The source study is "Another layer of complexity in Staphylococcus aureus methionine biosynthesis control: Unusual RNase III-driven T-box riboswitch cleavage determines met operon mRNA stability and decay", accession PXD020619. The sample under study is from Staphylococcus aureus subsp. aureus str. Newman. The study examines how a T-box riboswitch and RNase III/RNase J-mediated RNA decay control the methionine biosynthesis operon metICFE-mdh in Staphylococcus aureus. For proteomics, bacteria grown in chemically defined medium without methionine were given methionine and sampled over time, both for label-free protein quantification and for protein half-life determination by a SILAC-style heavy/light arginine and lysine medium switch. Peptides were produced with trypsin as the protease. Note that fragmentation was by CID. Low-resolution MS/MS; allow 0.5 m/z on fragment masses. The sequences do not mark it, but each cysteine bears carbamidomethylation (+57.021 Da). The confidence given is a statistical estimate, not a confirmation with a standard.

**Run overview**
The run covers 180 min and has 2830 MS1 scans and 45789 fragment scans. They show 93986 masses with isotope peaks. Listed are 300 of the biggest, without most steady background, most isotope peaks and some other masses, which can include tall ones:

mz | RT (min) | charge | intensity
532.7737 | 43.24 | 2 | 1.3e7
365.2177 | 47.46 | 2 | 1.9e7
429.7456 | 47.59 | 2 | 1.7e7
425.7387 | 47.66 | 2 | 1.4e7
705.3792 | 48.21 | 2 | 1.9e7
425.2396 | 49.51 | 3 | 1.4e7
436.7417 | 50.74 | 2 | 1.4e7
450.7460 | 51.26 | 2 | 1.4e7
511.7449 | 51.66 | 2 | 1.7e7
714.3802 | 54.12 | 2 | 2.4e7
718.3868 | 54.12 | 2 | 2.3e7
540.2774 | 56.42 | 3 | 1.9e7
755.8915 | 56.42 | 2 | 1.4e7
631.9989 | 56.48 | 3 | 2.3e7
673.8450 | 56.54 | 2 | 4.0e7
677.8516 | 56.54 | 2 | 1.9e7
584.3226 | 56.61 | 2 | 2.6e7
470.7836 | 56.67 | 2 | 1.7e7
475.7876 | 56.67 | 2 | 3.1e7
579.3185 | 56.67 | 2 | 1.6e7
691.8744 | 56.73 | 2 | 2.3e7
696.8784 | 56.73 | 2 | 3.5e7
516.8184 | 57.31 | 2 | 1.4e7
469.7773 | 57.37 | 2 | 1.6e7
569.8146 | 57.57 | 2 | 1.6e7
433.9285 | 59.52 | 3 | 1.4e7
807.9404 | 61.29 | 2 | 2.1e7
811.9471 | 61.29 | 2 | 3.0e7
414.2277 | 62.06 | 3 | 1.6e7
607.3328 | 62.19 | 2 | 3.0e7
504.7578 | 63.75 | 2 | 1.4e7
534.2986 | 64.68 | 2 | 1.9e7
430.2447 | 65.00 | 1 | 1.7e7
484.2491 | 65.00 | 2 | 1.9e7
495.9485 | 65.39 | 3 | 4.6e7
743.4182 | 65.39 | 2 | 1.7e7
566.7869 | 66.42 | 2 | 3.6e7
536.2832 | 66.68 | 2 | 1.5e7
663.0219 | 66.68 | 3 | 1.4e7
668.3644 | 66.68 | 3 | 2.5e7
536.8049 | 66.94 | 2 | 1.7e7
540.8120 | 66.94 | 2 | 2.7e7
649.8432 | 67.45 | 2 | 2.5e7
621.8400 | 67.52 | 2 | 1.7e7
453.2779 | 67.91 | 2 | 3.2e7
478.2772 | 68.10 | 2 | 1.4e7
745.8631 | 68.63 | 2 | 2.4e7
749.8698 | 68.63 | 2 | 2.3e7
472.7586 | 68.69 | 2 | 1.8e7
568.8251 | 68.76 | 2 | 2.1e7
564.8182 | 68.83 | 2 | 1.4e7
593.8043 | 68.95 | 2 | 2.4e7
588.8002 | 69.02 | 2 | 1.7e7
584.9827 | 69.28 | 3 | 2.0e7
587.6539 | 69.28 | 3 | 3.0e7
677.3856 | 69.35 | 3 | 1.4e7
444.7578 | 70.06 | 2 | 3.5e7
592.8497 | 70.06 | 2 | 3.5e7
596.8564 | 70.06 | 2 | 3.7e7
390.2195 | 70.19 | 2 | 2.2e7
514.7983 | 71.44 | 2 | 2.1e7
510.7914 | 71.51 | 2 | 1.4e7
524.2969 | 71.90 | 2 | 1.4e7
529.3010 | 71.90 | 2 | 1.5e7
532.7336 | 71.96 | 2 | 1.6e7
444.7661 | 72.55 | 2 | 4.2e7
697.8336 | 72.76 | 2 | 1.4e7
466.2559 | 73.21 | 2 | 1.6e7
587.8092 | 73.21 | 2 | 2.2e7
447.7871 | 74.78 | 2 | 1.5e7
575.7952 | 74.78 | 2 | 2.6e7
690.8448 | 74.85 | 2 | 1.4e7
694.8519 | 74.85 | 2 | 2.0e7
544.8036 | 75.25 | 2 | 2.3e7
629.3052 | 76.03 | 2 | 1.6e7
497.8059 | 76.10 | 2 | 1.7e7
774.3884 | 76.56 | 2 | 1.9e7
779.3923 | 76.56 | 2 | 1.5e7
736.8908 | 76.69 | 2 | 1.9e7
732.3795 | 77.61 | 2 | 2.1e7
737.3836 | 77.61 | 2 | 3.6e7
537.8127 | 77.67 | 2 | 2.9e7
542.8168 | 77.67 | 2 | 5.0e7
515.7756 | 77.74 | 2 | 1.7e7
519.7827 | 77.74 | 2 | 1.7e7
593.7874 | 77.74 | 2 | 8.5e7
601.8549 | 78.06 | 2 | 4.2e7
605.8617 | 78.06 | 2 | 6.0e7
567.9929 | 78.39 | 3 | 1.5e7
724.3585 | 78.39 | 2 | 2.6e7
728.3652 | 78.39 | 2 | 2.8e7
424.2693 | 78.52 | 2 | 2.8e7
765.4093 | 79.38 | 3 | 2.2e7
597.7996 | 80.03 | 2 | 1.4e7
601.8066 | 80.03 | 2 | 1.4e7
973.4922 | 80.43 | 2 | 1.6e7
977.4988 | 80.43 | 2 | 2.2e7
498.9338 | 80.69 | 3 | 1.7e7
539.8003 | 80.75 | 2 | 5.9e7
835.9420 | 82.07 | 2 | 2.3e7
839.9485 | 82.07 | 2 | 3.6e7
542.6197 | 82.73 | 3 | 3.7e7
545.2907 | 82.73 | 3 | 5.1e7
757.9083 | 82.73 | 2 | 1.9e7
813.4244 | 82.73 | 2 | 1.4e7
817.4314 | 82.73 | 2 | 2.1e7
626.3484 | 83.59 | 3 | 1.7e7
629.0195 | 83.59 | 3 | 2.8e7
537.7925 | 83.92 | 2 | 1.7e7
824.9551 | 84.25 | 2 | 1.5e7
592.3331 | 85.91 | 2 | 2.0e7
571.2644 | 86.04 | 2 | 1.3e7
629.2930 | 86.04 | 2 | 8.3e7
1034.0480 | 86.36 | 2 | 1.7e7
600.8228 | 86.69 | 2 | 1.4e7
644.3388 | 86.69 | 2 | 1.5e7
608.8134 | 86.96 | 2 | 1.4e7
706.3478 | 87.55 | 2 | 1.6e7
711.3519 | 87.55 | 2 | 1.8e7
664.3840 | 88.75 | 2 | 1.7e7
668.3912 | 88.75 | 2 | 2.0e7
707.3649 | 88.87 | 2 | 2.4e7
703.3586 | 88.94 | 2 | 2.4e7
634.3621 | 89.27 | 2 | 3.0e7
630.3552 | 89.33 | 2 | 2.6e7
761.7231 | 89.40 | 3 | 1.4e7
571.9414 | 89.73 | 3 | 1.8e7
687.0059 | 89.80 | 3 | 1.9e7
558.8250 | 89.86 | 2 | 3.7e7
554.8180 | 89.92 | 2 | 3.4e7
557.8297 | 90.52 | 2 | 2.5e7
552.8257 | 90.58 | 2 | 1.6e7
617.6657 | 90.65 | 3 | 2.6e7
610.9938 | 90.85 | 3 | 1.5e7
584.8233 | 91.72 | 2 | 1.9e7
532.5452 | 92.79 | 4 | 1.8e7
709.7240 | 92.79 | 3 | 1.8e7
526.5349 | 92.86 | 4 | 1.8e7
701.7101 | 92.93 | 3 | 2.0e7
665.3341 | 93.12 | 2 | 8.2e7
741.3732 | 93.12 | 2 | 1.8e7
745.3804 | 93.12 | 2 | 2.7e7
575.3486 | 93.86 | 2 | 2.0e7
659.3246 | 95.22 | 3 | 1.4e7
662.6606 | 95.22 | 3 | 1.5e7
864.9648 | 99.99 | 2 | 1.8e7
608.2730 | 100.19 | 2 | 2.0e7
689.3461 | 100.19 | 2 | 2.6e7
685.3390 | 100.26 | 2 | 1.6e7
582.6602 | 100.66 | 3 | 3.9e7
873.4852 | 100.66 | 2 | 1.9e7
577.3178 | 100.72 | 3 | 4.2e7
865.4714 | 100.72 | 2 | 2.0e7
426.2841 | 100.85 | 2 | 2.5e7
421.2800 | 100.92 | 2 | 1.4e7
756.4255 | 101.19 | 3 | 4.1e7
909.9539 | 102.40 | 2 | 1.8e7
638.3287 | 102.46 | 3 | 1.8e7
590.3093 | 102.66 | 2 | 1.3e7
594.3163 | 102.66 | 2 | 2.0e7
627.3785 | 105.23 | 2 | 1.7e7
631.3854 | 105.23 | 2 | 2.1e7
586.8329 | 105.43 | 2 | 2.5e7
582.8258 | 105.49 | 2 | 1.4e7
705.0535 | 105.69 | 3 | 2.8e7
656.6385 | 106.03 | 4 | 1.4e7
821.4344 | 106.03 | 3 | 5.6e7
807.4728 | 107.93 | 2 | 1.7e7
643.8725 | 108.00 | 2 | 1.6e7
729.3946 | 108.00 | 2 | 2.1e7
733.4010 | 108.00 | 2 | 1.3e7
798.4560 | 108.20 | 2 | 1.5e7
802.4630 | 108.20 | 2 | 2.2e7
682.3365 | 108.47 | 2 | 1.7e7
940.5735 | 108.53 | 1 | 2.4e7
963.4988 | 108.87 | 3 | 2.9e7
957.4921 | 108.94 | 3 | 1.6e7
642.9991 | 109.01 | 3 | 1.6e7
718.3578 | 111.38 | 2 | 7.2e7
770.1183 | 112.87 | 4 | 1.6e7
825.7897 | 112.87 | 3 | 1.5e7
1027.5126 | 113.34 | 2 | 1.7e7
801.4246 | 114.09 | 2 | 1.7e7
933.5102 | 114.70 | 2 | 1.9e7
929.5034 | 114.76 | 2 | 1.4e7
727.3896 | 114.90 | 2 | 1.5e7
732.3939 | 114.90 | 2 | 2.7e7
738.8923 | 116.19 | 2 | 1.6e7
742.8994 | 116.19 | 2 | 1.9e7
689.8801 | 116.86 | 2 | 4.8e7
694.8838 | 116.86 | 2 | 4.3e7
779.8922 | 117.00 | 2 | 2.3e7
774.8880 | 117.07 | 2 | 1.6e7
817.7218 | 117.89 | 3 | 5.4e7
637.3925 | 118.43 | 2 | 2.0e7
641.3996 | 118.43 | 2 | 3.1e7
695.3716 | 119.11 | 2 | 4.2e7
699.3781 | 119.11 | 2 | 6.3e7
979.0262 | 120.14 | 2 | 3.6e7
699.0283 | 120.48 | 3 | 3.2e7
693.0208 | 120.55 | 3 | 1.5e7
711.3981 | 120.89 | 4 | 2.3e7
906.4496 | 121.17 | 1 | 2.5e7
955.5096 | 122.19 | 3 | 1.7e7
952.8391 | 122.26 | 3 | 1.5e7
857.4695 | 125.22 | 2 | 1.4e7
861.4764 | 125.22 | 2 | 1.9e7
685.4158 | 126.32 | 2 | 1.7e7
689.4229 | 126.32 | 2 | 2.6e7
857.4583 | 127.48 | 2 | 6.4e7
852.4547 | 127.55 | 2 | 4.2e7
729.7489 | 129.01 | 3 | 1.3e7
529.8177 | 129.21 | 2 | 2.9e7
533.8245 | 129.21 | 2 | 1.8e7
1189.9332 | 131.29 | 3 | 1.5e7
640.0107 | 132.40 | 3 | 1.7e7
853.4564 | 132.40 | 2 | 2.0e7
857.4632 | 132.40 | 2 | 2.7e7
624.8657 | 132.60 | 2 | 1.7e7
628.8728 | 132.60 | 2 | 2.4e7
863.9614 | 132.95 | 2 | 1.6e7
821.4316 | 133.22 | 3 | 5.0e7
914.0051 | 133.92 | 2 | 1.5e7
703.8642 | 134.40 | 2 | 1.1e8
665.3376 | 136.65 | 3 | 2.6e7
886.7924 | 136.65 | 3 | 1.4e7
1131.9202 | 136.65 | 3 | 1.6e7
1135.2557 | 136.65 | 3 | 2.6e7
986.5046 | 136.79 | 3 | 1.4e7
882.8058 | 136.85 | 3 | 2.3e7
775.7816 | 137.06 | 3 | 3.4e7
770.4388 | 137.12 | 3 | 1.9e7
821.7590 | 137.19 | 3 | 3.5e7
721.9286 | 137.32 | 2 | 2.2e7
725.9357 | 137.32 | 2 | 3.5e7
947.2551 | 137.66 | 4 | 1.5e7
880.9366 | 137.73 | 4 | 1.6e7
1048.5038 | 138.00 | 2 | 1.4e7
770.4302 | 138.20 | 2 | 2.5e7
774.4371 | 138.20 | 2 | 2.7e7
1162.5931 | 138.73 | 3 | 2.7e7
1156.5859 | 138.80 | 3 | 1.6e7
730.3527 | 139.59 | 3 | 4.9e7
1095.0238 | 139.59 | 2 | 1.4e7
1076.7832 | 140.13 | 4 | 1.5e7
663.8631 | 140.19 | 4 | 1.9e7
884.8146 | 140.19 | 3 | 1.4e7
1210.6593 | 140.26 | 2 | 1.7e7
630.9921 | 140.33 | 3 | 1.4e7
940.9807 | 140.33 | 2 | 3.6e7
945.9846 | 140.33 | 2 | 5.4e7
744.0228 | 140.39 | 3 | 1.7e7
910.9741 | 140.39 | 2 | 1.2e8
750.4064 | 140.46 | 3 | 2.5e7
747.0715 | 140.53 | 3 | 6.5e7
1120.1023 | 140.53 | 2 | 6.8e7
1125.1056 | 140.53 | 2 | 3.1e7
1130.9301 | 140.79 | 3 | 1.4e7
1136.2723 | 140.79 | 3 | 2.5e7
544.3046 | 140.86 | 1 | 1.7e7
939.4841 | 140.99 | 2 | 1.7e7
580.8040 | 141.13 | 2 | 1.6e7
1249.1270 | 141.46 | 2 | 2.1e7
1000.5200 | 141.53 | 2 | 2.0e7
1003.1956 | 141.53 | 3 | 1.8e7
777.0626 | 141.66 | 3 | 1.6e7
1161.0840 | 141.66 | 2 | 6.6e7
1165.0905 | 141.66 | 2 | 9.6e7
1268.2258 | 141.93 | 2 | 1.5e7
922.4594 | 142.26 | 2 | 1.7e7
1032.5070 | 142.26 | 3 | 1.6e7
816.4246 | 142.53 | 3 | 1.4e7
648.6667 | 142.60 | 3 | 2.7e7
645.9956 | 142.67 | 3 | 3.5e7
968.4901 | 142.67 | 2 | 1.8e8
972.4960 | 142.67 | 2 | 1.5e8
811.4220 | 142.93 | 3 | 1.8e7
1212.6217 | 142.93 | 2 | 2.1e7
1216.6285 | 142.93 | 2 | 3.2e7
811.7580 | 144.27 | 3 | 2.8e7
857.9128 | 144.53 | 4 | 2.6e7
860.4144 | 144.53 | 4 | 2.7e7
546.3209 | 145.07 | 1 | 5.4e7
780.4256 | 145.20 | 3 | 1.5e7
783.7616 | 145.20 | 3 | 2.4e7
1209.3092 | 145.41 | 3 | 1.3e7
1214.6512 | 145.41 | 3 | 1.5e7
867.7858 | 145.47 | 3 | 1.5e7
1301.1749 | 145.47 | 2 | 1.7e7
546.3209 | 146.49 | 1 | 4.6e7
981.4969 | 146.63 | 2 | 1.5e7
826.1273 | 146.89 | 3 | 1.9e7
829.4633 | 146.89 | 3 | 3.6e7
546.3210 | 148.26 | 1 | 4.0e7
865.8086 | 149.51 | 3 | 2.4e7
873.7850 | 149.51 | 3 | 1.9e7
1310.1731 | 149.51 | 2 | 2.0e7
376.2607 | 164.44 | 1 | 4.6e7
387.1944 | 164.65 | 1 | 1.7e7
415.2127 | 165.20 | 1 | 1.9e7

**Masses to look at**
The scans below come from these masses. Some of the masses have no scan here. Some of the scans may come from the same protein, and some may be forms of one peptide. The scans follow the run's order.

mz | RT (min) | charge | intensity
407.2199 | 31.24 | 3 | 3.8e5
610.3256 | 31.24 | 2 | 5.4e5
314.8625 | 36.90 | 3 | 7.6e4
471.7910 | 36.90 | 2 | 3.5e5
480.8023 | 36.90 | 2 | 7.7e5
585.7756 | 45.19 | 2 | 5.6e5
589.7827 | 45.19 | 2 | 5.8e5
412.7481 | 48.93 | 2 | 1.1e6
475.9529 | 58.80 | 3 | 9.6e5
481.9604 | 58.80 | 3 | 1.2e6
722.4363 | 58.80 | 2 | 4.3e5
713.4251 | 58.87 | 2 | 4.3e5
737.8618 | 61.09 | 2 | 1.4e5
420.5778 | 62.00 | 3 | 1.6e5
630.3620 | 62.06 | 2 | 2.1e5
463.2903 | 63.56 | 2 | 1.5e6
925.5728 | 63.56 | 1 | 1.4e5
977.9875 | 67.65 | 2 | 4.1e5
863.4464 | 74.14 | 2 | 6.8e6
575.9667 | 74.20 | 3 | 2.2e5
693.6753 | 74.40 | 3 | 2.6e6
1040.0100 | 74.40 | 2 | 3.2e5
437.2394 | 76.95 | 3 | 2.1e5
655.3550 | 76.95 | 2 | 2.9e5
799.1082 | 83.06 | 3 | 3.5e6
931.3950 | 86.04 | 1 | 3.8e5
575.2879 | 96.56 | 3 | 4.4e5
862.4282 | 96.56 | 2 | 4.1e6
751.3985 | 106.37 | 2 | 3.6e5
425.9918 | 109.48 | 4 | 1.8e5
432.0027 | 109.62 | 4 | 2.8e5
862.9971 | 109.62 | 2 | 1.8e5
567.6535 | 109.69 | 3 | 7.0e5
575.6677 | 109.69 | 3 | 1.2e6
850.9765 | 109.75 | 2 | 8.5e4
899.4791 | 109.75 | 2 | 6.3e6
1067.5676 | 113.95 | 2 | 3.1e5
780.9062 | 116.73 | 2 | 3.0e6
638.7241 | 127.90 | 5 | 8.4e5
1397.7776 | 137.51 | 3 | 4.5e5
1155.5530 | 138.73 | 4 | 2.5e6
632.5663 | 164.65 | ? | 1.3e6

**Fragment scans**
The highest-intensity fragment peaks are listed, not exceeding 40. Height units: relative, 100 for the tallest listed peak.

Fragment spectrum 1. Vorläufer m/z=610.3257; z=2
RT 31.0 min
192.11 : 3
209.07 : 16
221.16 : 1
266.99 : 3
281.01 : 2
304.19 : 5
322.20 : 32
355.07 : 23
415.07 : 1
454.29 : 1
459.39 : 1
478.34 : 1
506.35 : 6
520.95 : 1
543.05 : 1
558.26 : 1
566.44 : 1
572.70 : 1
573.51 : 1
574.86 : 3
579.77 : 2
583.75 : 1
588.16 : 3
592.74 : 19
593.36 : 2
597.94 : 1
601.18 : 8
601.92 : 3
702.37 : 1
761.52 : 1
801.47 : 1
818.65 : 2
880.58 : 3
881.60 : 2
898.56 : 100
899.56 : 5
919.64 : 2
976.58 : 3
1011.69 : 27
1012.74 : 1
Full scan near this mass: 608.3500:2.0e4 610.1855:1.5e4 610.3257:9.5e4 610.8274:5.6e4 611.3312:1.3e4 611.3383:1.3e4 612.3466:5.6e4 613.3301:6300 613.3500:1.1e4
Leading candidate: AHLPVNENTPK [secure]
Fragment annotation: 192.11 (b2-NH3), 209.07 (b2), 304.19 (b3-H2O), 322.20 (b3), 506.35 (y9++), 574.86 (y10++), 588.16 (y5), 601.18 (precursor-H2O++), 880.58 (y8-H2O), 881.60 (y8-H2O iso1), 898.56 (y8), 899.56 (y8 iso1), 976.58 (b9), 1011.69 (y9), 1012.74 (y9 iso1)

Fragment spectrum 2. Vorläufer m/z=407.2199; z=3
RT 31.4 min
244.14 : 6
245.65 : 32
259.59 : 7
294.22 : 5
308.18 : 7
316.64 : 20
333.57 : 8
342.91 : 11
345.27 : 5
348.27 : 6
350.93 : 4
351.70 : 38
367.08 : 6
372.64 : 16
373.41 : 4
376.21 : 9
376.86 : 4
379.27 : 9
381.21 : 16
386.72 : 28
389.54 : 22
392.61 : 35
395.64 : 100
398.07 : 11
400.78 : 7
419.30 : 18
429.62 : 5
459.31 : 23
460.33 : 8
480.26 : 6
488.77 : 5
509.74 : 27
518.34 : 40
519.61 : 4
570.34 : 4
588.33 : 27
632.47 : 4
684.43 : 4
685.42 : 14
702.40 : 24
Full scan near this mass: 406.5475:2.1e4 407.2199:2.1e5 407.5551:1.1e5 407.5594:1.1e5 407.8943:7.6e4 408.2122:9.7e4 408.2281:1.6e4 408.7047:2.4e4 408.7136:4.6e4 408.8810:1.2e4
Leading candidate: AHLPVNENTPK [secure]
Fragment annotation: 244.14 (y2), 294.22 (a3), 316.64 (b6++), 342.91 (y6-H2O++), 345.27 (y3), 351.70 (y6++), 381.21 (b7++), 419.30 (b4), 459.31 (y4), 460.33 (y4 iso1), 488.77 (b9++), 518.34 (b5), 570.34 (y5-H2O), 588.33 (y5), 632.47 (b6), 702.40 (y6)

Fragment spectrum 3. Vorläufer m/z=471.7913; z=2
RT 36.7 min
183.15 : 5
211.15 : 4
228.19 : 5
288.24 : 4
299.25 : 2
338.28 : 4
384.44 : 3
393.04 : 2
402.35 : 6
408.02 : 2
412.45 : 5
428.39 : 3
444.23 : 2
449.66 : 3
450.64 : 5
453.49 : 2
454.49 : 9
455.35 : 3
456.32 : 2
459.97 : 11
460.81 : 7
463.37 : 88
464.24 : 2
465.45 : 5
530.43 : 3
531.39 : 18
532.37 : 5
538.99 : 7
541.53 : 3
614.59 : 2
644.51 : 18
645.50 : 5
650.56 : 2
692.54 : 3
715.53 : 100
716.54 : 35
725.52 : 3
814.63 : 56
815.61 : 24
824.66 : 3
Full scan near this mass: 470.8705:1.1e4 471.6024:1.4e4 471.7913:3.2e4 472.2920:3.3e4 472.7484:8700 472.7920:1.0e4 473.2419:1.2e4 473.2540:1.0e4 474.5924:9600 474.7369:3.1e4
Leading candidate: KVAIENLR [secure]
Fragment annotation: 228.19 (b2), 288.24 (y2), 299.25 (b3), 402.35 (y3), 412.45 (b4), 531.39 (y4), 532.37 (y4 iso1), 541.53 (b5), 644.51 (y5), 645.50 (y5 iso1), 715.53 (y6), 716.54 (y6 iso1), 814.63 (y7), 815.61 (y7 iso1)

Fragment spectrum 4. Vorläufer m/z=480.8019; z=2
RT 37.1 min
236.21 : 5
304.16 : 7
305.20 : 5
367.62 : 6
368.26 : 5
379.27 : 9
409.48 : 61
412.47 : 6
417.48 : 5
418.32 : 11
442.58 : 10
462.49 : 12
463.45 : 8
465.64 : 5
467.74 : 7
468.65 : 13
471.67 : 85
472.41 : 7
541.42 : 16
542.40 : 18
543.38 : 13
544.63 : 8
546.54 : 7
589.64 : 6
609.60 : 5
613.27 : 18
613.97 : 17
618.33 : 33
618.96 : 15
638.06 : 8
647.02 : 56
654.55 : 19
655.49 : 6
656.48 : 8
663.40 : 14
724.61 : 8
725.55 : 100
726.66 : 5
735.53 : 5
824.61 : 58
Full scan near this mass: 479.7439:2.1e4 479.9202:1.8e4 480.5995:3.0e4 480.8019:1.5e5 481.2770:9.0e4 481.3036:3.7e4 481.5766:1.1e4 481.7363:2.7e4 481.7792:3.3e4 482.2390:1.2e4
Leading candidate: K(+8.01)VAIENLR(+10.01) [secure]
Fragment annotation: 236.21 (b2), 412.47 (y3), 471.67 (precursor-H2O++), 541.42 (y4), 654.55 (y5), 655.49 (y5 iso1), 663.40 (b6), 725.55 (y6), 726.66 (y6 iso1), 824.61 (y7)

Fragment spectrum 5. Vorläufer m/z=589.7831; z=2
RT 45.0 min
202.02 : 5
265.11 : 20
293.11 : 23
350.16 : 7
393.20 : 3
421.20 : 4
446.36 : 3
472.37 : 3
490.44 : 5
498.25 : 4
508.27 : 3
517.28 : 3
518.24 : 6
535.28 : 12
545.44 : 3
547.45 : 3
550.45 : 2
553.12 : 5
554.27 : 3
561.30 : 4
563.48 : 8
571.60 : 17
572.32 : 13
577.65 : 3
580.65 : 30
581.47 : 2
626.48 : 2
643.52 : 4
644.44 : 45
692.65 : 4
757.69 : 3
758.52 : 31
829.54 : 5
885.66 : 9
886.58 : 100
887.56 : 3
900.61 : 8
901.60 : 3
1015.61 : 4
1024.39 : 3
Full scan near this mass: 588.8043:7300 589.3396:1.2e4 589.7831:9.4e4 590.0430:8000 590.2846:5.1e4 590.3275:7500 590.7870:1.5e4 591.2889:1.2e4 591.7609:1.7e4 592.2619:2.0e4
Leading candidate: YEGANPTGSFK(+8.01) [secure]
Fragment annotation: 265.11 (a2), 293.11 (b2), 350.16 (b3), 393.20 (a4), 421.20 (b4), 446.36 (y4), 517.28 (b5-H2O), 518.24 (b5-NH3), 535.28 (b5), 547.45 (y5), 580.65 (precursor-H2O++), 626.48 (y6-H2O), 644.44 (y6), 758.52 (y7), 829.54 (y8), 886.58 (y9), 887.56 (y9 iso1), 1015.61 (y10), 1024.39 (b10)

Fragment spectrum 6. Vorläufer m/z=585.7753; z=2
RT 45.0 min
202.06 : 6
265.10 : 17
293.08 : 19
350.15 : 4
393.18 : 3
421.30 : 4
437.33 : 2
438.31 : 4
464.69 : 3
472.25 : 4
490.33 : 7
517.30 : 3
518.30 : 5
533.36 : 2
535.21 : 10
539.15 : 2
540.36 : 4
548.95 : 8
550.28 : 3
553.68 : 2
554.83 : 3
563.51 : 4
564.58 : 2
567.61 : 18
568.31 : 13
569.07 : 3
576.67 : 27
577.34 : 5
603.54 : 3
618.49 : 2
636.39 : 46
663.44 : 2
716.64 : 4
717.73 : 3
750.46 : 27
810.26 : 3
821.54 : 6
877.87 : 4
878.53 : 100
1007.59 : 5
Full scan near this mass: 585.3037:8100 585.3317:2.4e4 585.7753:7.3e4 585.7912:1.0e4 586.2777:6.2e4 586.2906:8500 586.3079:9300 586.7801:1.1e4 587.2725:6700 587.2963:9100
Against scan 5, this peptide measures about 8.02 Da lighter. Recurring here: scan 5's b2, b3 and b5. Shifted by that mass: that scan's y4 to 438.31, y6 to 636.39, y7 to 750.46, y8 to 821.54, y9 to 878.53.
Leading candidate: YEGANPTGSFK [secure]
Fragment annotation: 265.10 (a2), 293.08 (b2), 350.15 (b3), 393.18 (a4), 438.31 (y4), 517.30 (b5-H2O), 518.30 (b5-NH3), 535.21 (b5), 576.67 (precursor-H2O++), 618.49 (y6-H2O), 636.39 (y6), 750.46 (y7), 821.54 (y8), 878.53 (y9), 1007.59 (y10)

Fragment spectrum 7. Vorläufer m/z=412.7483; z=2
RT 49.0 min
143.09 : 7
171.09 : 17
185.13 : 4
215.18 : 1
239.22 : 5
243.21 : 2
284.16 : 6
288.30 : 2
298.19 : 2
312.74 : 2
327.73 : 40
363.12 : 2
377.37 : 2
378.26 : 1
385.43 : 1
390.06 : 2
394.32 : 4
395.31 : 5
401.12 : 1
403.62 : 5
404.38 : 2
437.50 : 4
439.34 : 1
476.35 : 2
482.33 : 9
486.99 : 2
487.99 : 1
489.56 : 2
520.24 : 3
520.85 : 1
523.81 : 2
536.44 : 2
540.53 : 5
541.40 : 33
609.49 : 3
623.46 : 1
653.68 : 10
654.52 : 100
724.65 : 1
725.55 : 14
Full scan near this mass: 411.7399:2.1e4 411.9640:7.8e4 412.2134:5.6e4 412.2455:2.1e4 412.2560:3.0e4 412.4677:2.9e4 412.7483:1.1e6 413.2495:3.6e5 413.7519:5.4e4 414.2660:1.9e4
Relative to scan 4, the neutral mass is about 136.11 Da lighter. Recurring here: that scan's y4, y5 and y6.
Leading candidate: VAIENLR(+10.01) [secure]
Fragment annotation: 143.09 (a2), 171.09 (b2), 185.13 (y1), 284.16 (b3), 298.19 (y2), 327.73 (y5++), 394.32 (y3-H2O), 541.40 (y4), 654.52 (y5), 725.55 (y6)

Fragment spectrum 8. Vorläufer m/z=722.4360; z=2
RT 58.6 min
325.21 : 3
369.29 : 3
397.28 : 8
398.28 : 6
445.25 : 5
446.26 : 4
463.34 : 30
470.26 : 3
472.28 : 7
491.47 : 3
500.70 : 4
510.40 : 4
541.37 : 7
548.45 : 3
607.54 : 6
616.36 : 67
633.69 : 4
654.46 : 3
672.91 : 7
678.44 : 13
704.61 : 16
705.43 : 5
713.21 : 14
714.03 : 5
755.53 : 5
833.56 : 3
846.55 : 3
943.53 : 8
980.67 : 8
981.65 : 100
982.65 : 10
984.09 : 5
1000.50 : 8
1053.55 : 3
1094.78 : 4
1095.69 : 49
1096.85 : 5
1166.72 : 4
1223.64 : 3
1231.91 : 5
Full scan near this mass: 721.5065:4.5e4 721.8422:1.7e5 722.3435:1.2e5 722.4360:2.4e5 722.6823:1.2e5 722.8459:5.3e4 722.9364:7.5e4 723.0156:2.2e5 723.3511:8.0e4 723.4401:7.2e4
Leading candidate: VIK(+8.01)NPETIATAIR(+10.01) [secure]
Fragment annotation: 369.29 (y3), 463.34 (b4), 470.26 (y4), 491.47 (y9++), 541.37 (y5), 548.45 (y10++), 616.36 (y11++), 654.46 (y6), 672.91 (y12++), 713.21 (precursor-H2O++), 755.53 (y7), 981.65 (y9), 982.65 (y9 iso1), 1095.69 (y10), 1096.85 (y10 iso1)

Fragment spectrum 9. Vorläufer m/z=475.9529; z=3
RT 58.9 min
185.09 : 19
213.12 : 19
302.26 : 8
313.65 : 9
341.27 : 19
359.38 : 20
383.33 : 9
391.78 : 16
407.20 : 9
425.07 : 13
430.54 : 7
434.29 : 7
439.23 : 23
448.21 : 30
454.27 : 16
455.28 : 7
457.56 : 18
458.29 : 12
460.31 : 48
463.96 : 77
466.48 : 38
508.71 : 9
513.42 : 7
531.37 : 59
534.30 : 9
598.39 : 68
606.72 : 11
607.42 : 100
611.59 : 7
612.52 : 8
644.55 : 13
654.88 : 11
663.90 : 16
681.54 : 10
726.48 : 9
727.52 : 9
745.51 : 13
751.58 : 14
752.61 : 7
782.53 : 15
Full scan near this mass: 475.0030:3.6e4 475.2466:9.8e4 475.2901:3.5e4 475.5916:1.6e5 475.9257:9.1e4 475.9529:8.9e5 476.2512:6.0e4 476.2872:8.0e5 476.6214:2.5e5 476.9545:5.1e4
Leading candidate: VIKNPETIATAIR [secure]
Fragment annotation: 213.12 (b2), 341.27 (b3 or b6++), 359.38 (y3), 391.78 (b7++), 448.21 (b8++), 460.31 (y4), 513.42 (y5-H2O), 531.37 (y5), 598.39 (y11-H2O++), 607.42 (y11++), 644.55 (y6), 663.90 (y12++), 681.54 (b6), 727.52 (y7-H2O), 745.51 (y7), 782.53 (b7)

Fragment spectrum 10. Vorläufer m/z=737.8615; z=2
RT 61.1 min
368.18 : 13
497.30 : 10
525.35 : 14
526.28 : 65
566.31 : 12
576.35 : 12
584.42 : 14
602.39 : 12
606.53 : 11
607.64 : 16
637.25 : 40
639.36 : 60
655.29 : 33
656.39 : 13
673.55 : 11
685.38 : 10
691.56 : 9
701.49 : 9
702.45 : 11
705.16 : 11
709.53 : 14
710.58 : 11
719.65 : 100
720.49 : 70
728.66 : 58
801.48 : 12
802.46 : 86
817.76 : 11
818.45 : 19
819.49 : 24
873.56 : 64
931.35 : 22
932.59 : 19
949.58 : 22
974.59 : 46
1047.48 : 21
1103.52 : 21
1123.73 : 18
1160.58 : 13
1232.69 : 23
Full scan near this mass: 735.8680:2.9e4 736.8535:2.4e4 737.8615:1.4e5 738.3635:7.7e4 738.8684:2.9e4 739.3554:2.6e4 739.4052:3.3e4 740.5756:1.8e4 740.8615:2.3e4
Leading candidate: EIEETAYINQEK(+8.01) [secure]
Fragment annotation: 526.28 (y4), 584.42 (b5-H2O), 602.39 (b5), 639.36 (y5), 655.29 (b6-H2O), 656.39 (b6-H2O iso1), 728.66 (precursor-H2O++), 802.46 (y6), 818.45 (b7-H2O), 873.56 (y7), 949.58 (b8), 974.59 (y8), 1103.52 (y9), 1232.69 (y10)

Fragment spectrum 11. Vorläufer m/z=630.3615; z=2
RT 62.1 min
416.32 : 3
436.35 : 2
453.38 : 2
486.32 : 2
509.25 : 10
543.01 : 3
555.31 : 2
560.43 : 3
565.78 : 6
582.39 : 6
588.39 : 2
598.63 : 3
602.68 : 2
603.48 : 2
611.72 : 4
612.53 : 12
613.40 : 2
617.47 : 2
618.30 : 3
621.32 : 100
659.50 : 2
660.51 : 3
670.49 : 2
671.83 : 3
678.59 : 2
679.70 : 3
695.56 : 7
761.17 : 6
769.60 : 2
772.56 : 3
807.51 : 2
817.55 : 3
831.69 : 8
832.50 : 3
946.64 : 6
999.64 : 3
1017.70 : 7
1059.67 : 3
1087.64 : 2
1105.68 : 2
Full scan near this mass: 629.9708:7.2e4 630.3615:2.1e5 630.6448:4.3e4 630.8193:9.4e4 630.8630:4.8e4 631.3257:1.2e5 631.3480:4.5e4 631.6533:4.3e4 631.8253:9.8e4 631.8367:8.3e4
Leading candidate: EIADK(+8.01)IEQGIK(+8.01) [secure]
Fragment annotation: 453.38 (y4), 509.25 (y9++), 582.39 (y5), 621.32 (precursor-H2O++), 660.51 (b6-H2O), 695.56 (y6), 807.51 (b7), 831.69 (y7), 832.50 (y7 iso1), 946.64 (y8), 999.64 (y9-H2O), 1017.70 (y9), 1087.64 (b10-H2O), 1105.68 (b10)

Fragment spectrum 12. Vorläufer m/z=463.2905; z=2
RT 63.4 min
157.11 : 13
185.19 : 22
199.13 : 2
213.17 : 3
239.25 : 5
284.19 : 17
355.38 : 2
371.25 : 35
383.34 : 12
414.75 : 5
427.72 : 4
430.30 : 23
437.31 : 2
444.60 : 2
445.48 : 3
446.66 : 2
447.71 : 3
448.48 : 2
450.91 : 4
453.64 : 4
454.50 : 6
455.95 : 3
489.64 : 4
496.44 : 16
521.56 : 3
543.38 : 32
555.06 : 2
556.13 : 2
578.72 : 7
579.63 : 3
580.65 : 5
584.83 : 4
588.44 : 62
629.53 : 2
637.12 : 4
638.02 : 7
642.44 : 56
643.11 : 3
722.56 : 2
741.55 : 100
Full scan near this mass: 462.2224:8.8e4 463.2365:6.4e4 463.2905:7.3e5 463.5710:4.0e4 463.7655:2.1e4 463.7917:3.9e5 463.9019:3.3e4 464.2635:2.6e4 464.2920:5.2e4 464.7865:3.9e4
Leading candidate: AIVVIPEGK [secure]
Fragment annotation: 157.11 (a2), 185.19 (b2), 284.19 (b3), 371.25 (y7++), 383.34 (b4), 430.30 (y4), 496.44 (b5), 543.38 (y5), 642.44 (y6), 722.56 (b7), 741.55 (y7)

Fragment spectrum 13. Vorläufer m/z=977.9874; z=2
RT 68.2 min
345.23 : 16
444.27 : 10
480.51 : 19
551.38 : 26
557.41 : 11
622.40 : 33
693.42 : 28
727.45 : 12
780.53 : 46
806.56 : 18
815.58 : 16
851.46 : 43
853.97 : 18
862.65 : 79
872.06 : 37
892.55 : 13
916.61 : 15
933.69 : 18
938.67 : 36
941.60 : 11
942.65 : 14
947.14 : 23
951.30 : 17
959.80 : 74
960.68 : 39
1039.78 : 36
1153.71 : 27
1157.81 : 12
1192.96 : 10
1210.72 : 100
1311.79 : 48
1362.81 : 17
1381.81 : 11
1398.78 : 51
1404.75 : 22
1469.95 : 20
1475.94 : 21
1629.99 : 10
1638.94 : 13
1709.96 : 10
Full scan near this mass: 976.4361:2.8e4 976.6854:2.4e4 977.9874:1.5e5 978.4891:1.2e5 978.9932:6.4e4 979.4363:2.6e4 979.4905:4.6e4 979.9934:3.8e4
Leading candidate: IVICASTGNTSASAAAYAAR [secure]
Fragment annotation: 480.51 (y4), 551.38 (y5), 557.41 (b5), 622.40 (y6), 693.42 (y7), 727.45 (b7-H2O), 780.53 (y8), 806.56 (y17-H2O++), 815.58 (y17++), 851.46 (y9), 872.06 (y18++), 916.61 (b9), 938.67 (y10), 1039.78 (y11), 1153.71 (y12), 1157.81 (b12-H2O), 1210.72 (y13), 1311.79 (y14), 1381.81 (y15-NH3), 1398.78 (y15), 1404.75 (b15), 1469.95 (y16), 1475.94 (b16), 1629.99 (y17), 1638.94 (b17), 1709.96 (b18)

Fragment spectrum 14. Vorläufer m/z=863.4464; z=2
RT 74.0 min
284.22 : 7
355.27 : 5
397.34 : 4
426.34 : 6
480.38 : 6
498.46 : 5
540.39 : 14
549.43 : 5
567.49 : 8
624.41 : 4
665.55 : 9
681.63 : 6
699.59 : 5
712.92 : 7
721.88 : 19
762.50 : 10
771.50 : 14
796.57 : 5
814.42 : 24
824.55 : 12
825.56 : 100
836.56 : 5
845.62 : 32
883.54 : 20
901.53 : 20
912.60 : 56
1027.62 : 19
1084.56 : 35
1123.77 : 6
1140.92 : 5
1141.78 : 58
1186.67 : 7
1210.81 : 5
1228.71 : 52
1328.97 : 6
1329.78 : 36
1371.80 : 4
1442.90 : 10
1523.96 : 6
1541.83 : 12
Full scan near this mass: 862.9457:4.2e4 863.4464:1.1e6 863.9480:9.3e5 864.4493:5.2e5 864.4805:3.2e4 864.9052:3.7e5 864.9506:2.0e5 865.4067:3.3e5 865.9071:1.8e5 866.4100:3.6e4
Leading candidate: IAVLTSGGDSPGMNAAVR(+10.01) [secure]
Fragment annotation: 355.27 (y3), 397.34 (b4), 426.34 (y4), 480.38 (b5-H2O), 498.46 (b5), 540.39 (y5), 567.49 (b6-H2O), 624.41 (b7-H2O), 665.55 (y14++), 681.63 (b8-H2O), 699.59 (b8), 712.92 (y15-H2O++), 721.88 (y15++), 762.50 (y16-H2O++), 771.50 (y16++), 796.57 (b9-H2O), 814.42 (b9), 825.56 (y8), 883.54 (b10-H2O), 901.53 (b10), 912.60 (y9), 1027.62 (y10), 1084.56 (y11), 1123.77 (y12-H2O), 1141.78 (y12), 1186.67 (b13), 1210.81 (y13-H2O), 1228.71 (y13), 1329.78 (y14), 1371.80 (b15), 1442.90 (y15 or b16), 1541.83 (y16 or b17)

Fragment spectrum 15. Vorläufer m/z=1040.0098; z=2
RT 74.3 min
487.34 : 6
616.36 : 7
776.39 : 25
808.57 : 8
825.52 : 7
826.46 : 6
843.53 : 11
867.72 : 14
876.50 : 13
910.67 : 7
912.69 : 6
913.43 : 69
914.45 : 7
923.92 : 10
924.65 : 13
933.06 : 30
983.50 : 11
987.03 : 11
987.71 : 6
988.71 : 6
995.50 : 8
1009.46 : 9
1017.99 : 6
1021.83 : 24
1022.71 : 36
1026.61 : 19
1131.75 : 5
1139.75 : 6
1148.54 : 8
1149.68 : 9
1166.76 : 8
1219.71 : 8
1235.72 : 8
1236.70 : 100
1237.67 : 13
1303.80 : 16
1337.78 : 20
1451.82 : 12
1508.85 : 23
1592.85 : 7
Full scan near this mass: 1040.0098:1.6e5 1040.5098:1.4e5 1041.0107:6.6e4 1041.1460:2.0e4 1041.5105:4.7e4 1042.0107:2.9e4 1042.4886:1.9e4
Leading candidate: LTLNEGNTPLIHCENMSK(+8.01) [secure]
Fragment annotation: 487.34 (y4), 616.36 (y5), 776.39 (y6), 825.52 (b8-H2O), 843.53 (b8), 867.72 (y15-H2O++), 876.50 (y15++), 912.69 (a9), 913.43 (y7), 914.45 (y7 iso1), 933.06 (y16++), 983.50 (y17++), 1009.46 (y8-NH3), 1026.61 (y8), 1139.75 (y9), 1149.68 (b11-NH3), 1166.76 (b11), 1219.71 (y10-NH3), 1236.70 (y10), 1237.67 (y10 iso1), 1303.80 (b12), 1337.78 (y11), 1451.82 (y12), 1508.85 (y13), 1592.85 (b14)

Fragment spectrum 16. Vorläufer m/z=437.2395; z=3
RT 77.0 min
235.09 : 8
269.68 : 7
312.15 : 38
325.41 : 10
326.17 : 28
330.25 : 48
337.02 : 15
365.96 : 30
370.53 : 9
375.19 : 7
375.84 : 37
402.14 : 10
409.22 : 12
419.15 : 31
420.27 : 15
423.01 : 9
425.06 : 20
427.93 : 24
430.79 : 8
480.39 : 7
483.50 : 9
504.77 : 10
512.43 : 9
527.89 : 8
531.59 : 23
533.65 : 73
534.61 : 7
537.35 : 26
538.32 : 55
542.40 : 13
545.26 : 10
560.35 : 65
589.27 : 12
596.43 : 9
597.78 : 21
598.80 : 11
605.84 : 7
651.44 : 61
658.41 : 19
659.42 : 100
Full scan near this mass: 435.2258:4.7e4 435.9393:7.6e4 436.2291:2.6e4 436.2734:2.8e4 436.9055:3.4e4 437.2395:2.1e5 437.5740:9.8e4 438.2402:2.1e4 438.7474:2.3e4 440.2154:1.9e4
Leading candidate: R(+10.01)WQGLVEEFK(+8.01) [secure]
Fragment annotation: 269.68 (b4++), 326.17 (b5++), 330.25 (y5++), 375.84 (b6++), 504.77 (b8++), 538.32 (b4), 542.40 (y4-H2O), 560.35 (y4), 651.44 (b5), 659.42 (y5)

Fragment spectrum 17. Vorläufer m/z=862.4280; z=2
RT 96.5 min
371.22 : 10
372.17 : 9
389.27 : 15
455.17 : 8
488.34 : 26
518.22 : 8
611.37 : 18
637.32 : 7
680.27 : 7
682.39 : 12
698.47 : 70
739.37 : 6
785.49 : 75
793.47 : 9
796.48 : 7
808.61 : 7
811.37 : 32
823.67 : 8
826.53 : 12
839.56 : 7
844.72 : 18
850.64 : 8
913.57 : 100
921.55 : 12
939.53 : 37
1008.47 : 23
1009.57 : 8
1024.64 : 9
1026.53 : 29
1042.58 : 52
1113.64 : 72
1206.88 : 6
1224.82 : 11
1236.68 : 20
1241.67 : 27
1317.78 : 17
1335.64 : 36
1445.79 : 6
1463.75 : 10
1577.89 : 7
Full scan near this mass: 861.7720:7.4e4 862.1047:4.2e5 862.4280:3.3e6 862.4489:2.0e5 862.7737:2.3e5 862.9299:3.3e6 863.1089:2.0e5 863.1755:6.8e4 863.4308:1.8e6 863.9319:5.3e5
Leading candidate: MFGFQAEGASPIVQNK [secure]
Fragment annotation: 371.22 (y3-H2O), 389.27 (y3), 455.17 (a4), 488.34 (y4), 611.37 (b5), 682.39 (b6), 698.47 (y6), 785.49 (y7), 793.47 (b7-H2O), 811.37 (b7), 839.56 (y8-NH3), 913.57 (y9), 921.55 (b9-H2O), 939.53 (b9), 1008.47 (b10-H2O), 1009.57 (b10-H2O iso1), 1024.64 (y10-H2O), 1026.53 (b10), 1042.58 (y10), 1113.64 (y11), 1236.68 (b12), 1241.67 (y12), 1317.78 (b13-H2O), 1335.64 (b13), 1463.75 (b14), 1577.89 (b15)

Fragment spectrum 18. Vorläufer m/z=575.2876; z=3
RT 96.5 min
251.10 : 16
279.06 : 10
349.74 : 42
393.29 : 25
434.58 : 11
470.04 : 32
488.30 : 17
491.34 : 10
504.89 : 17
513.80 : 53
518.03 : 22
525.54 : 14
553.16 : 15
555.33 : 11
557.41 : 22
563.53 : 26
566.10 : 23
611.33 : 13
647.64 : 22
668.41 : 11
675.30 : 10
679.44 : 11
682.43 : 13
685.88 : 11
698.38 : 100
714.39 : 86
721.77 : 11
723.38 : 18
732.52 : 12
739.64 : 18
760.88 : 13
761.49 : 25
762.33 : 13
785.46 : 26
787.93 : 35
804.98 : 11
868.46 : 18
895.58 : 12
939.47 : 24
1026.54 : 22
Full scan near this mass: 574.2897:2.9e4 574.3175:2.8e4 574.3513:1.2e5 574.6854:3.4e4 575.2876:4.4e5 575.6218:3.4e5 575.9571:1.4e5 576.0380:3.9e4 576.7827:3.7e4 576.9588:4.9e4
Same neutral mass as scan 17, at another charge and at about the same time. Shared peaks include that scan's b5, b6, b9, b10, y4, y6 and y7.
Leading candidate: MFGFQAEGASPIVQNK [probable]
Fragment annotation: 251.10 (a2), 279.06 (b2), 349.74 (y6++), 393.29 (y7++), 434.58 (b8++), 470.04 (b9++), 488.30 (y4), 504.89 (b10-H2O++), 513.80 (b10++), 557.41 (y11++), 611.33 (b5), 668.41 (b13++), 682.43 (b6), 685.88 (y13-H2O++), 698.38 (y6), 714.39 (y14-H2O++), 723.38 (y14++ or b14-H2O++), 732.52 (b14++), 785.46 (y7), 787.93 (y15-H2O++), 868.46 (b8), 895.58 (y9-H2O), 939.47 (b9), 1026.54 (b10)

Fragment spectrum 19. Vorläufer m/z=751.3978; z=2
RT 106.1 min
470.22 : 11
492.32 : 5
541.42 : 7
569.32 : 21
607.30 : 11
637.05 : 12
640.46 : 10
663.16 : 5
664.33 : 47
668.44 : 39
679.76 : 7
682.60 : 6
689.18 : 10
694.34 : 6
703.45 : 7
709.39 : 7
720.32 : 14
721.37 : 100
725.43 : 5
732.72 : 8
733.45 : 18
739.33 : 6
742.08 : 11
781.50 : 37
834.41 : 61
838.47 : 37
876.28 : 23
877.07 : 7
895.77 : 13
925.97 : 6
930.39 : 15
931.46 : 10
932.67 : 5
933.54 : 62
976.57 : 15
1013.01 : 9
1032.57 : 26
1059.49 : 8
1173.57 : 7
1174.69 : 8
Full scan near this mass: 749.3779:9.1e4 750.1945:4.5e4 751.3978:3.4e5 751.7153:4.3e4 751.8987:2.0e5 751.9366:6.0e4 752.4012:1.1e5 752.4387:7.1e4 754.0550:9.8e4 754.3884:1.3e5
Leading candidate: GIEGLVVIGGDGSYR(+10.01) [secure]
Fragment annotation: 470.22 (b5), 492.32 (y4), 541.42 (a6), 569.32 (b6), 607.30 (y5), 640.46 (a7), 664.33 (y6), 668.44 (b7), 703.45 (y7-H2O), 721.37 (y7), 781.50 (b8), 834.41 (y8), 838.47 (b9), 933.54 (y9), 1032.57 (y10)

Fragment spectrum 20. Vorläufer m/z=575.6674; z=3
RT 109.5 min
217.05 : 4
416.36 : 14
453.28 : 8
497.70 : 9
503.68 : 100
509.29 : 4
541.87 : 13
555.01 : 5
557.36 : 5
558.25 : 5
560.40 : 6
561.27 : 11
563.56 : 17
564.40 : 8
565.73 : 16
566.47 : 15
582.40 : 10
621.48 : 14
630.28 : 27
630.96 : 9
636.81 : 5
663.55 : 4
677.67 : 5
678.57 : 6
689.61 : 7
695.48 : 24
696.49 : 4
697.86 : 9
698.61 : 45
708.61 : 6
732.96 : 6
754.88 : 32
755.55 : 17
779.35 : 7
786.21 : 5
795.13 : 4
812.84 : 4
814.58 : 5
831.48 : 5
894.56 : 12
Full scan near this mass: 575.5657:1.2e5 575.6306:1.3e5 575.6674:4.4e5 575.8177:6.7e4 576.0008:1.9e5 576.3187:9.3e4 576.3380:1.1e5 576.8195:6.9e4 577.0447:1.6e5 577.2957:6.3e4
Compared with scan 11, this peptide measures about 465.27 Da heavier. Recurring here: scan 11's y4, y5, y6, y7 and y9++.
Leading candidate: TDIK(+8.01)EIADK(+8.01)IEQGIK(+8.01) [secure]
Fragment annotation: 217.05 (b2), 416.36 (y7++), 453.28 (y4), 503.68 (y13+++), 509.29 (y9++), 563.56 (b10-H2O++), 565.73 (y10++), 582.40 (y5), 621.48 (y11-H2O++), 630.28 (y11++), 636.81 (b11++), 689.61 (y12-H2O++), 695.48 (y6), 696.49 (y6 iso1), 698.61 (y12++), 708.61 (b6), 754.88 (y13++), 779.35 (b7), 786.21 (b14++), 812.84 (y14++), 814.58 (y7-NH3), 831.48 (y7), 894.56 (b8)

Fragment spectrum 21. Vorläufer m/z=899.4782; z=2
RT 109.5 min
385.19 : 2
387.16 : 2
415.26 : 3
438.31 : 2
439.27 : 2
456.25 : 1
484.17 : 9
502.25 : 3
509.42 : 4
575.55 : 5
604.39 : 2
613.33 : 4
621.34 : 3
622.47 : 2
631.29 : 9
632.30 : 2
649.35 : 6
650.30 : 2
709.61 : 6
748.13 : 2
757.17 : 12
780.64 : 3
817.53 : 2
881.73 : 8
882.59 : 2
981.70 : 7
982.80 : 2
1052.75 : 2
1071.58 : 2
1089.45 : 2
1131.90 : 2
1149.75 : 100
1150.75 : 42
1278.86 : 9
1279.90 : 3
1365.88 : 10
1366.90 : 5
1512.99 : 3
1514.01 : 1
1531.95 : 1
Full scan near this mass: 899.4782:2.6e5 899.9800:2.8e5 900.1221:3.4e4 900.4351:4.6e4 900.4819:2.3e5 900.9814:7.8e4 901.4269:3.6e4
Leading candidate: EGVFSEPASNASIAGLIK(+8.01) [secure]
Fragment annotation: 415.26 (b4-H2O), 502.25 (b5-H2O), 509.42 (y5), 575.55 (y12++), 621.34 (a6), 631.29 (b6-H2O), 632.30 (b6-H2O iso1), 649.35 (b6), 650.30 (b6 iso1), 709.61 (y7), 757.17 (y15++), 780.64 (y8), 817.53 (b8), 981.70 (y10), 982.80 (y10 iso1), 1052.75 (y11), 1071.58 (b11-H2O), 1149.75 (y12), 1150.75 (y12 iso1), 1278.86 (y13), 1279.90 (y13 iso1), 1365.88 (y14), 1366.90 (y14 iso1)

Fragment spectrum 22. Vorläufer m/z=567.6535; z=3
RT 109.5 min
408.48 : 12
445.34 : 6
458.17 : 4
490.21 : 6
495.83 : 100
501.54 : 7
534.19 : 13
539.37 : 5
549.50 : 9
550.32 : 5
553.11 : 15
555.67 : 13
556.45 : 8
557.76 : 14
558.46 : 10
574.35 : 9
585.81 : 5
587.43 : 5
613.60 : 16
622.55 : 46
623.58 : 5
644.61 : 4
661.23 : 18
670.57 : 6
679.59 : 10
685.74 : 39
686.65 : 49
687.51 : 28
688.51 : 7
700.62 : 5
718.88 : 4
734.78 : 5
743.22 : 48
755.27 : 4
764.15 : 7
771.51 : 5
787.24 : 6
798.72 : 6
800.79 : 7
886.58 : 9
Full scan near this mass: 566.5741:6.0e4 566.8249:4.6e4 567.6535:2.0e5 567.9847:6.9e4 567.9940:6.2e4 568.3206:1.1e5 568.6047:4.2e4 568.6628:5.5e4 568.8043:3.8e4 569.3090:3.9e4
Relative to scan 20, this peptide measures about 24.04 Da lighter. Moved by the same mass, divided by the ion's charge: scan 20's y12++ to 686.65, y13++ to 743.22, y13+++ to 495.83, y14++ to 800.79.
Leading candidate: TDIKEIADKIEQGIK [secure]
Fragment annotation: 408.48 (y7++), 445.34 (y4), 495.83 (y13+++), 501.54 (y9++), 534.19 (y14+++), 555.67 (b10-H2O++), 557.76 (y10++), 574.35 (y5), 587.43 (b5), 613.60 (y11-H2O++), 622.55 (y11++), 686.65 (y12++), 700.62 (b6), 743.22 (y13++), 771.51 (b7), 800.79 (y14++), 886.58 (b8)

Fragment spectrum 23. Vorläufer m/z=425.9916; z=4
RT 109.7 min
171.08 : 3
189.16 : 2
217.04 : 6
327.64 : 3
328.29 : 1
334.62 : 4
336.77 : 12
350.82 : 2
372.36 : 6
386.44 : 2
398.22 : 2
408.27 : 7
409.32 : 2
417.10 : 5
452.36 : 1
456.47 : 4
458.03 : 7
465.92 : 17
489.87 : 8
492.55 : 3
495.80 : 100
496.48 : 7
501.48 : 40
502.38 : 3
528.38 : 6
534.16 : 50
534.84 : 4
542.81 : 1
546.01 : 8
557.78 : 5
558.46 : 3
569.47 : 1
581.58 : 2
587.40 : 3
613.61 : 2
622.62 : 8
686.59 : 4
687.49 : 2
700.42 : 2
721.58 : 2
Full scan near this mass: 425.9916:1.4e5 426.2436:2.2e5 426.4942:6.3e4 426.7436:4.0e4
The same neutral mass as scan 22, in a different charge state and at about the same time. Shared peaks include scan 22's b5, y7++, y9++, y10++, y11++, y12++, y13+++ and y14+++.
Leading candidate: TDIKEIADKIEQGIK [secure]
Fragment annotation: 217.04 (b2), 408.27 (y7++), 465.92 (y8++), 489.87 (y13-H2O+++), 495.80 (y13+++), 501.48 (y9++), 534.16 (y14+++), 557.78 (y10++), 587.40 (b5), 622.62 (y11++), 686.59 (y12++), 721.58 (b13++)

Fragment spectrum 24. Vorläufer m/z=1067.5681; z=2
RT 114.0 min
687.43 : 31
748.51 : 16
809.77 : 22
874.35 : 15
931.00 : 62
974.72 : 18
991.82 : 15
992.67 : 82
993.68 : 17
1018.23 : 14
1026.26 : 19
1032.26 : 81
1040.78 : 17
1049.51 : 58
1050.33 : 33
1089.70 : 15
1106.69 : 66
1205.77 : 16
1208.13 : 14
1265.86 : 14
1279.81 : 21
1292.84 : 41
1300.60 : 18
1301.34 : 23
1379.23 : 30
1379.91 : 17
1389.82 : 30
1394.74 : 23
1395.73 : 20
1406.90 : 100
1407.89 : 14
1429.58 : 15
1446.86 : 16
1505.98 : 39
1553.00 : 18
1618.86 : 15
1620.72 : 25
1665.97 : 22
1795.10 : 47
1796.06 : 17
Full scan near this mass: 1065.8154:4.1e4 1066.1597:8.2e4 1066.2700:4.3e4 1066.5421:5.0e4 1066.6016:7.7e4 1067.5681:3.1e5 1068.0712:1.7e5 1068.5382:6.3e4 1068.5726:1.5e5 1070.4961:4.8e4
Leading candidate: SGEIELVNSVNPFR(+10.01)IEGQK(+8.01) [secure]
Fragment annotation: 748.51 (y6), 931.00 (y16++), 974.72 (y8-H2O), 992.67 (y8), 993.68 (y8 iso1), 1089.70 (y9-NH3), 1106.69 (y9), 1205.77 (y10), 1292.84 (y11), 1389.82 (y12-NH3), 1406.90 (y12), 1407.89 (y12 iso1), 1505.98 (y13), 1553.00 (b14), 1665.97 (b15), 1795.10 (b16), 1796.06 (b16 iso1)

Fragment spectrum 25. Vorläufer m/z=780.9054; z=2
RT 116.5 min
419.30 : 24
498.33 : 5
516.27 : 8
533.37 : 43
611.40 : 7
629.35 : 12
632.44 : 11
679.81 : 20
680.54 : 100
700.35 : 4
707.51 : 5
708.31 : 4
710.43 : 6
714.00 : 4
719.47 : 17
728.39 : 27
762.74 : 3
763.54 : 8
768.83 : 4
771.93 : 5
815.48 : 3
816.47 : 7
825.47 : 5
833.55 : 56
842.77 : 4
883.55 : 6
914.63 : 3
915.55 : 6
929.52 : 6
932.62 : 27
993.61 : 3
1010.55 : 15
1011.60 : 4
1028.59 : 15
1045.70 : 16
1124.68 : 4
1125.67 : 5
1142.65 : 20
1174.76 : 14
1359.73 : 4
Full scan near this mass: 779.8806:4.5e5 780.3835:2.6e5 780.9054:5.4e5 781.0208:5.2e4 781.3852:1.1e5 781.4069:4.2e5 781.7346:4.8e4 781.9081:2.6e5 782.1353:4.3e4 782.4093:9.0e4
Compared with scan 24, this peptide measures about 573.33 Da lighter. Shifted by that mass: scan 24's y8 to 419.30 (y3 here), y9 to 533.37 (y4 here), y10 to 632.44 (y5 here), y11 to 719.47 (y6 here), y12 to 833.55 (y7 here).
Leading candidate: SGEIELVNSVNPFR [secure]
Fragment annotation: 419.30 (y3), 498.33 (b5-H2O), 516.27 (b5), 533.37 (y4), 611.40 (b6-H2O), 629.35 (b6), 632.44 (y5), 710.43 (b7-H2O), 719.47 (y6), 728.39 (b7), 771.93 (precursor-H2O++), 815.48 (y7-H2O), 816.47 (y7-NH3), 825.47 (b8-NH3), 833.55 (y7), 914.63 (y8-H2O), 915.55 (y8-NH3), 929.52 (b9), 932.62 (y8), 1010.55 (b10-H2O), 1028.59 (b10), 1045.70 (y9), 1124.68 (b11-H2O), 1125.67 (b11-NH3), 1142.65 (b11), 1174.76 (y10)

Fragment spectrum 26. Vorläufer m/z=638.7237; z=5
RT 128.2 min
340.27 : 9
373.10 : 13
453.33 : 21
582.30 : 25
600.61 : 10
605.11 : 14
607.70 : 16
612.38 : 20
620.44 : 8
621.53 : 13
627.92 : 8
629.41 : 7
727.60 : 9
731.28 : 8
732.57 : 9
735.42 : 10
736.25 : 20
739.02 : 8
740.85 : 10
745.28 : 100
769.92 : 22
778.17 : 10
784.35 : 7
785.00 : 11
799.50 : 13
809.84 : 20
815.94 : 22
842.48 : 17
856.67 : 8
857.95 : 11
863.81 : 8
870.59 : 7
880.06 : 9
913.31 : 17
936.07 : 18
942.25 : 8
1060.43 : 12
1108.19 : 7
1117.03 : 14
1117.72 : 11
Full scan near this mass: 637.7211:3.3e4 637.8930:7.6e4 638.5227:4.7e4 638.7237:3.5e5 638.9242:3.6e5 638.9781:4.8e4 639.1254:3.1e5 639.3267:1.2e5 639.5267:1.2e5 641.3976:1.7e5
Leading candidate: IVATSFDEIFDGK(+8.01)DHK(+8.01)FDYSLYELANK(+8.01) [secure]
Fragment annotation: 340.27 (y3), 453.33 (y4), 582.30 (y5), 612.38 (y10++), 739.02 (y18+++), 745.28 (y6), 778.17 (b20+++), 815.94 (b21+++), 842.48 (b15++), 857.95 (y21+++), 880.06 (y14++), 913.31 (b23+++), 936.07 (y23+++)

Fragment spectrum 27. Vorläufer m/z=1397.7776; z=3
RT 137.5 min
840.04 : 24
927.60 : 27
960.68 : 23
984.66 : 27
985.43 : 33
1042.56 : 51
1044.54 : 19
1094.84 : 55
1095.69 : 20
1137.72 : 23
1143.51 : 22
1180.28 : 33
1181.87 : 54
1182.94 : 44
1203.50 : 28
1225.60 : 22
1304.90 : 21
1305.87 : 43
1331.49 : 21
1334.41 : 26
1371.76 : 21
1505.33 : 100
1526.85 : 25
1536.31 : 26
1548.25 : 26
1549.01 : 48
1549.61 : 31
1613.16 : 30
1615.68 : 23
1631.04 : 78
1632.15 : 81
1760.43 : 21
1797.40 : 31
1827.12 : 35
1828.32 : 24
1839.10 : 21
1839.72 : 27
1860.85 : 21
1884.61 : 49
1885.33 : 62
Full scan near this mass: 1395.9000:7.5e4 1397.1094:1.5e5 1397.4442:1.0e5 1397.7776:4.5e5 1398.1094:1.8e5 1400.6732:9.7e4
Leading candidate: VVAILTGNGLKDPDTAISLLDNPIKPLPN(+0.98)DKDSIIDYIK selected as M+1 [uncertain]; VVAILTGNGLKDPDTAISLLDN(+0.98)PIKPLPNDKDSIIDYIK selected as M+1 [outside chance]
Fragment annotation, assuming the first: 840.04 (b17++), 1042.56 (y28+++), 1094.84 (y9), 1095.69 (y9 iso1), 1181.87 (b12), 1182.94 (b12 iso1), 1505.33 (y27++), 1549.01 (b30++), 1613.16 (b31++), 1797.40 (y33++), 1827.12 (b35++), 1839.10 (y34-H2O++), 1884.61 (b36++)

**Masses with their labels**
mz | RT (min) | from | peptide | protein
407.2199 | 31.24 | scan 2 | AHLPVNENTPK | thrC
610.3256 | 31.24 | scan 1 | AHLPVNENTPK | thrC
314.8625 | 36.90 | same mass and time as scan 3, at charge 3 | KVAIENLR | pfkA
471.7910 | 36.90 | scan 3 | KVAIENLR | pfkA
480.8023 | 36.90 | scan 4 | K(+8.01)VAIENLR(+10.01) | pfkA
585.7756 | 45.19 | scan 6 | YEGANPTGSFK | thrC
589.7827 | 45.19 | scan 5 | YEGANPTGSFK(+8.01) | thrC
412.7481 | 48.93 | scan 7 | VAIENLR(+10.01) | pfkA
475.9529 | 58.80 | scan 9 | VIKNPETIATAIR | thrC
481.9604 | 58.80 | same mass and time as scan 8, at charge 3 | VIK(+8.01)NPETIATAIR(+10.01) | thrC
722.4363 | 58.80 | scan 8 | VIK(+8.01)NPETIATAIR(+10.01) | thrC
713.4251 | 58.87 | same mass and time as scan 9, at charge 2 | VIKNPETIATAIR | thrC
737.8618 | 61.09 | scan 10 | EIEETAYINQEK(+8.01) | Uncharacterized protein (A0A0H3K8C2)
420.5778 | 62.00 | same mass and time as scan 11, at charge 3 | EIADK(+8.01)IEQGIK(+8.01) | pfkA
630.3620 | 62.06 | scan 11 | EIADK(+8.01)IEQGIK(+8.01) | pfkA
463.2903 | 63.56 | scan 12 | AIVVIPEGK | thrC
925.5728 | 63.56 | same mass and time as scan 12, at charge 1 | AIVVIPEGK | thrC
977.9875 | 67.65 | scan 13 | IVICASTGNTSASAAAYAAR | thrC
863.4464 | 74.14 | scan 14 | IAVLTSGGDSPGMNAAVR(+10.01) | pfkA
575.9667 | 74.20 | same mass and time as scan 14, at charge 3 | IAVLTSGGDSPGMNAAVR(+10.01) | pfkA
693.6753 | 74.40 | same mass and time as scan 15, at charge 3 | LTLNEGNTPLIHCENMSK(+8.01) | thrC
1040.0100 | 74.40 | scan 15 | LTLNEGNTPLIHCENMSK(+8.01) | thrC
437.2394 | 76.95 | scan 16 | R(+10.01)WQGLVEEFK(+8.01) | thrC
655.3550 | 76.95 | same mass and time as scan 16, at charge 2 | R(+10.01)WQGLVEEFK(+8.01) | thrC
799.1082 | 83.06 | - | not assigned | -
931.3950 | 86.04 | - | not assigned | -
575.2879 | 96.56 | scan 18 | MFGFQAEGASPIVQNK | thrC
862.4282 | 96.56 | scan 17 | MFGFQAEGASPIVQNK | thrC
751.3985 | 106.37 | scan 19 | GIEGLVVIGGDGSYR(+10.01) | pfkA
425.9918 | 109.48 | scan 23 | TDIKEIADKIEQGIK | pfkA
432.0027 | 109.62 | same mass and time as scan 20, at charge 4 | TDIK(+8.01)EIADK(+8.01)IEQGIK(+8.01) | pfkA
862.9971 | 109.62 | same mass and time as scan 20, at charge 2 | TDIK(+8.01)EIADK(+8.01)IEQGIK(+8.01) | pfkA
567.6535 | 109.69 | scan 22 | TDIKEIADKIEQGIK | pfkA
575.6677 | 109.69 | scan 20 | TDIK(+8.01)EIADK(+8.01)IEQGIK(+8.01) | pfkA
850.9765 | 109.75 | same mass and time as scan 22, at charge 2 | TDIKEIADKIEQGIK | pfkA
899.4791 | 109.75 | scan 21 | EGVFSEPASNASIAGLIK(+8.01) | thrC
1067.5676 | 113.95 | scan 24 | SGEIELVNSVNPFR(+10.01)IEGQK(+8.01) | thrC
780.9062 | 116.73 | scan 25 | SGEIELVNSVNPFR | thrC
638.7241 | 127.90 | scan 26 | IVATSFDEIFDGK(+8.01)DHK(+8.01)FDYSLYELANK(+8.01) | pfkA
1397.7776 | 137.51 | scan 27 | VVAILTGNGLKDPDTAISLLDNPIKPLPN(+0.98)DKDSIIDYIK selected as M+1 (uncertain) | thrC, if the peptide is right
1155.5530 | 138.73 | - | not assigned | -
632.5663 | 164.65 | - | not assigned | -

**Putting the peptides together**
- Scans 1, 2, 5, 6, 8, 9, 12, 13, 15, 16, 17, 18, 21, 24 and 25: 11 peptides of Threonine synthase (thrC, A0A0H3KG89). These scans cover residues 3-41, 51-61, 79-98, 103-111, 147-165, 214-242 and 282-299 of its 353 residues. Scan 27 may belong here too.
- Scans 3, 4, 7, 11, 14, 19, 20, 22, 23 and 26: 7 peptides of ATP-dependent 6-phosphofructokinase (pfkA, A6QHN3). These scans cover residues 4-21, 83-90, 93-107, 198-212 and 293-319 of its 322 residues.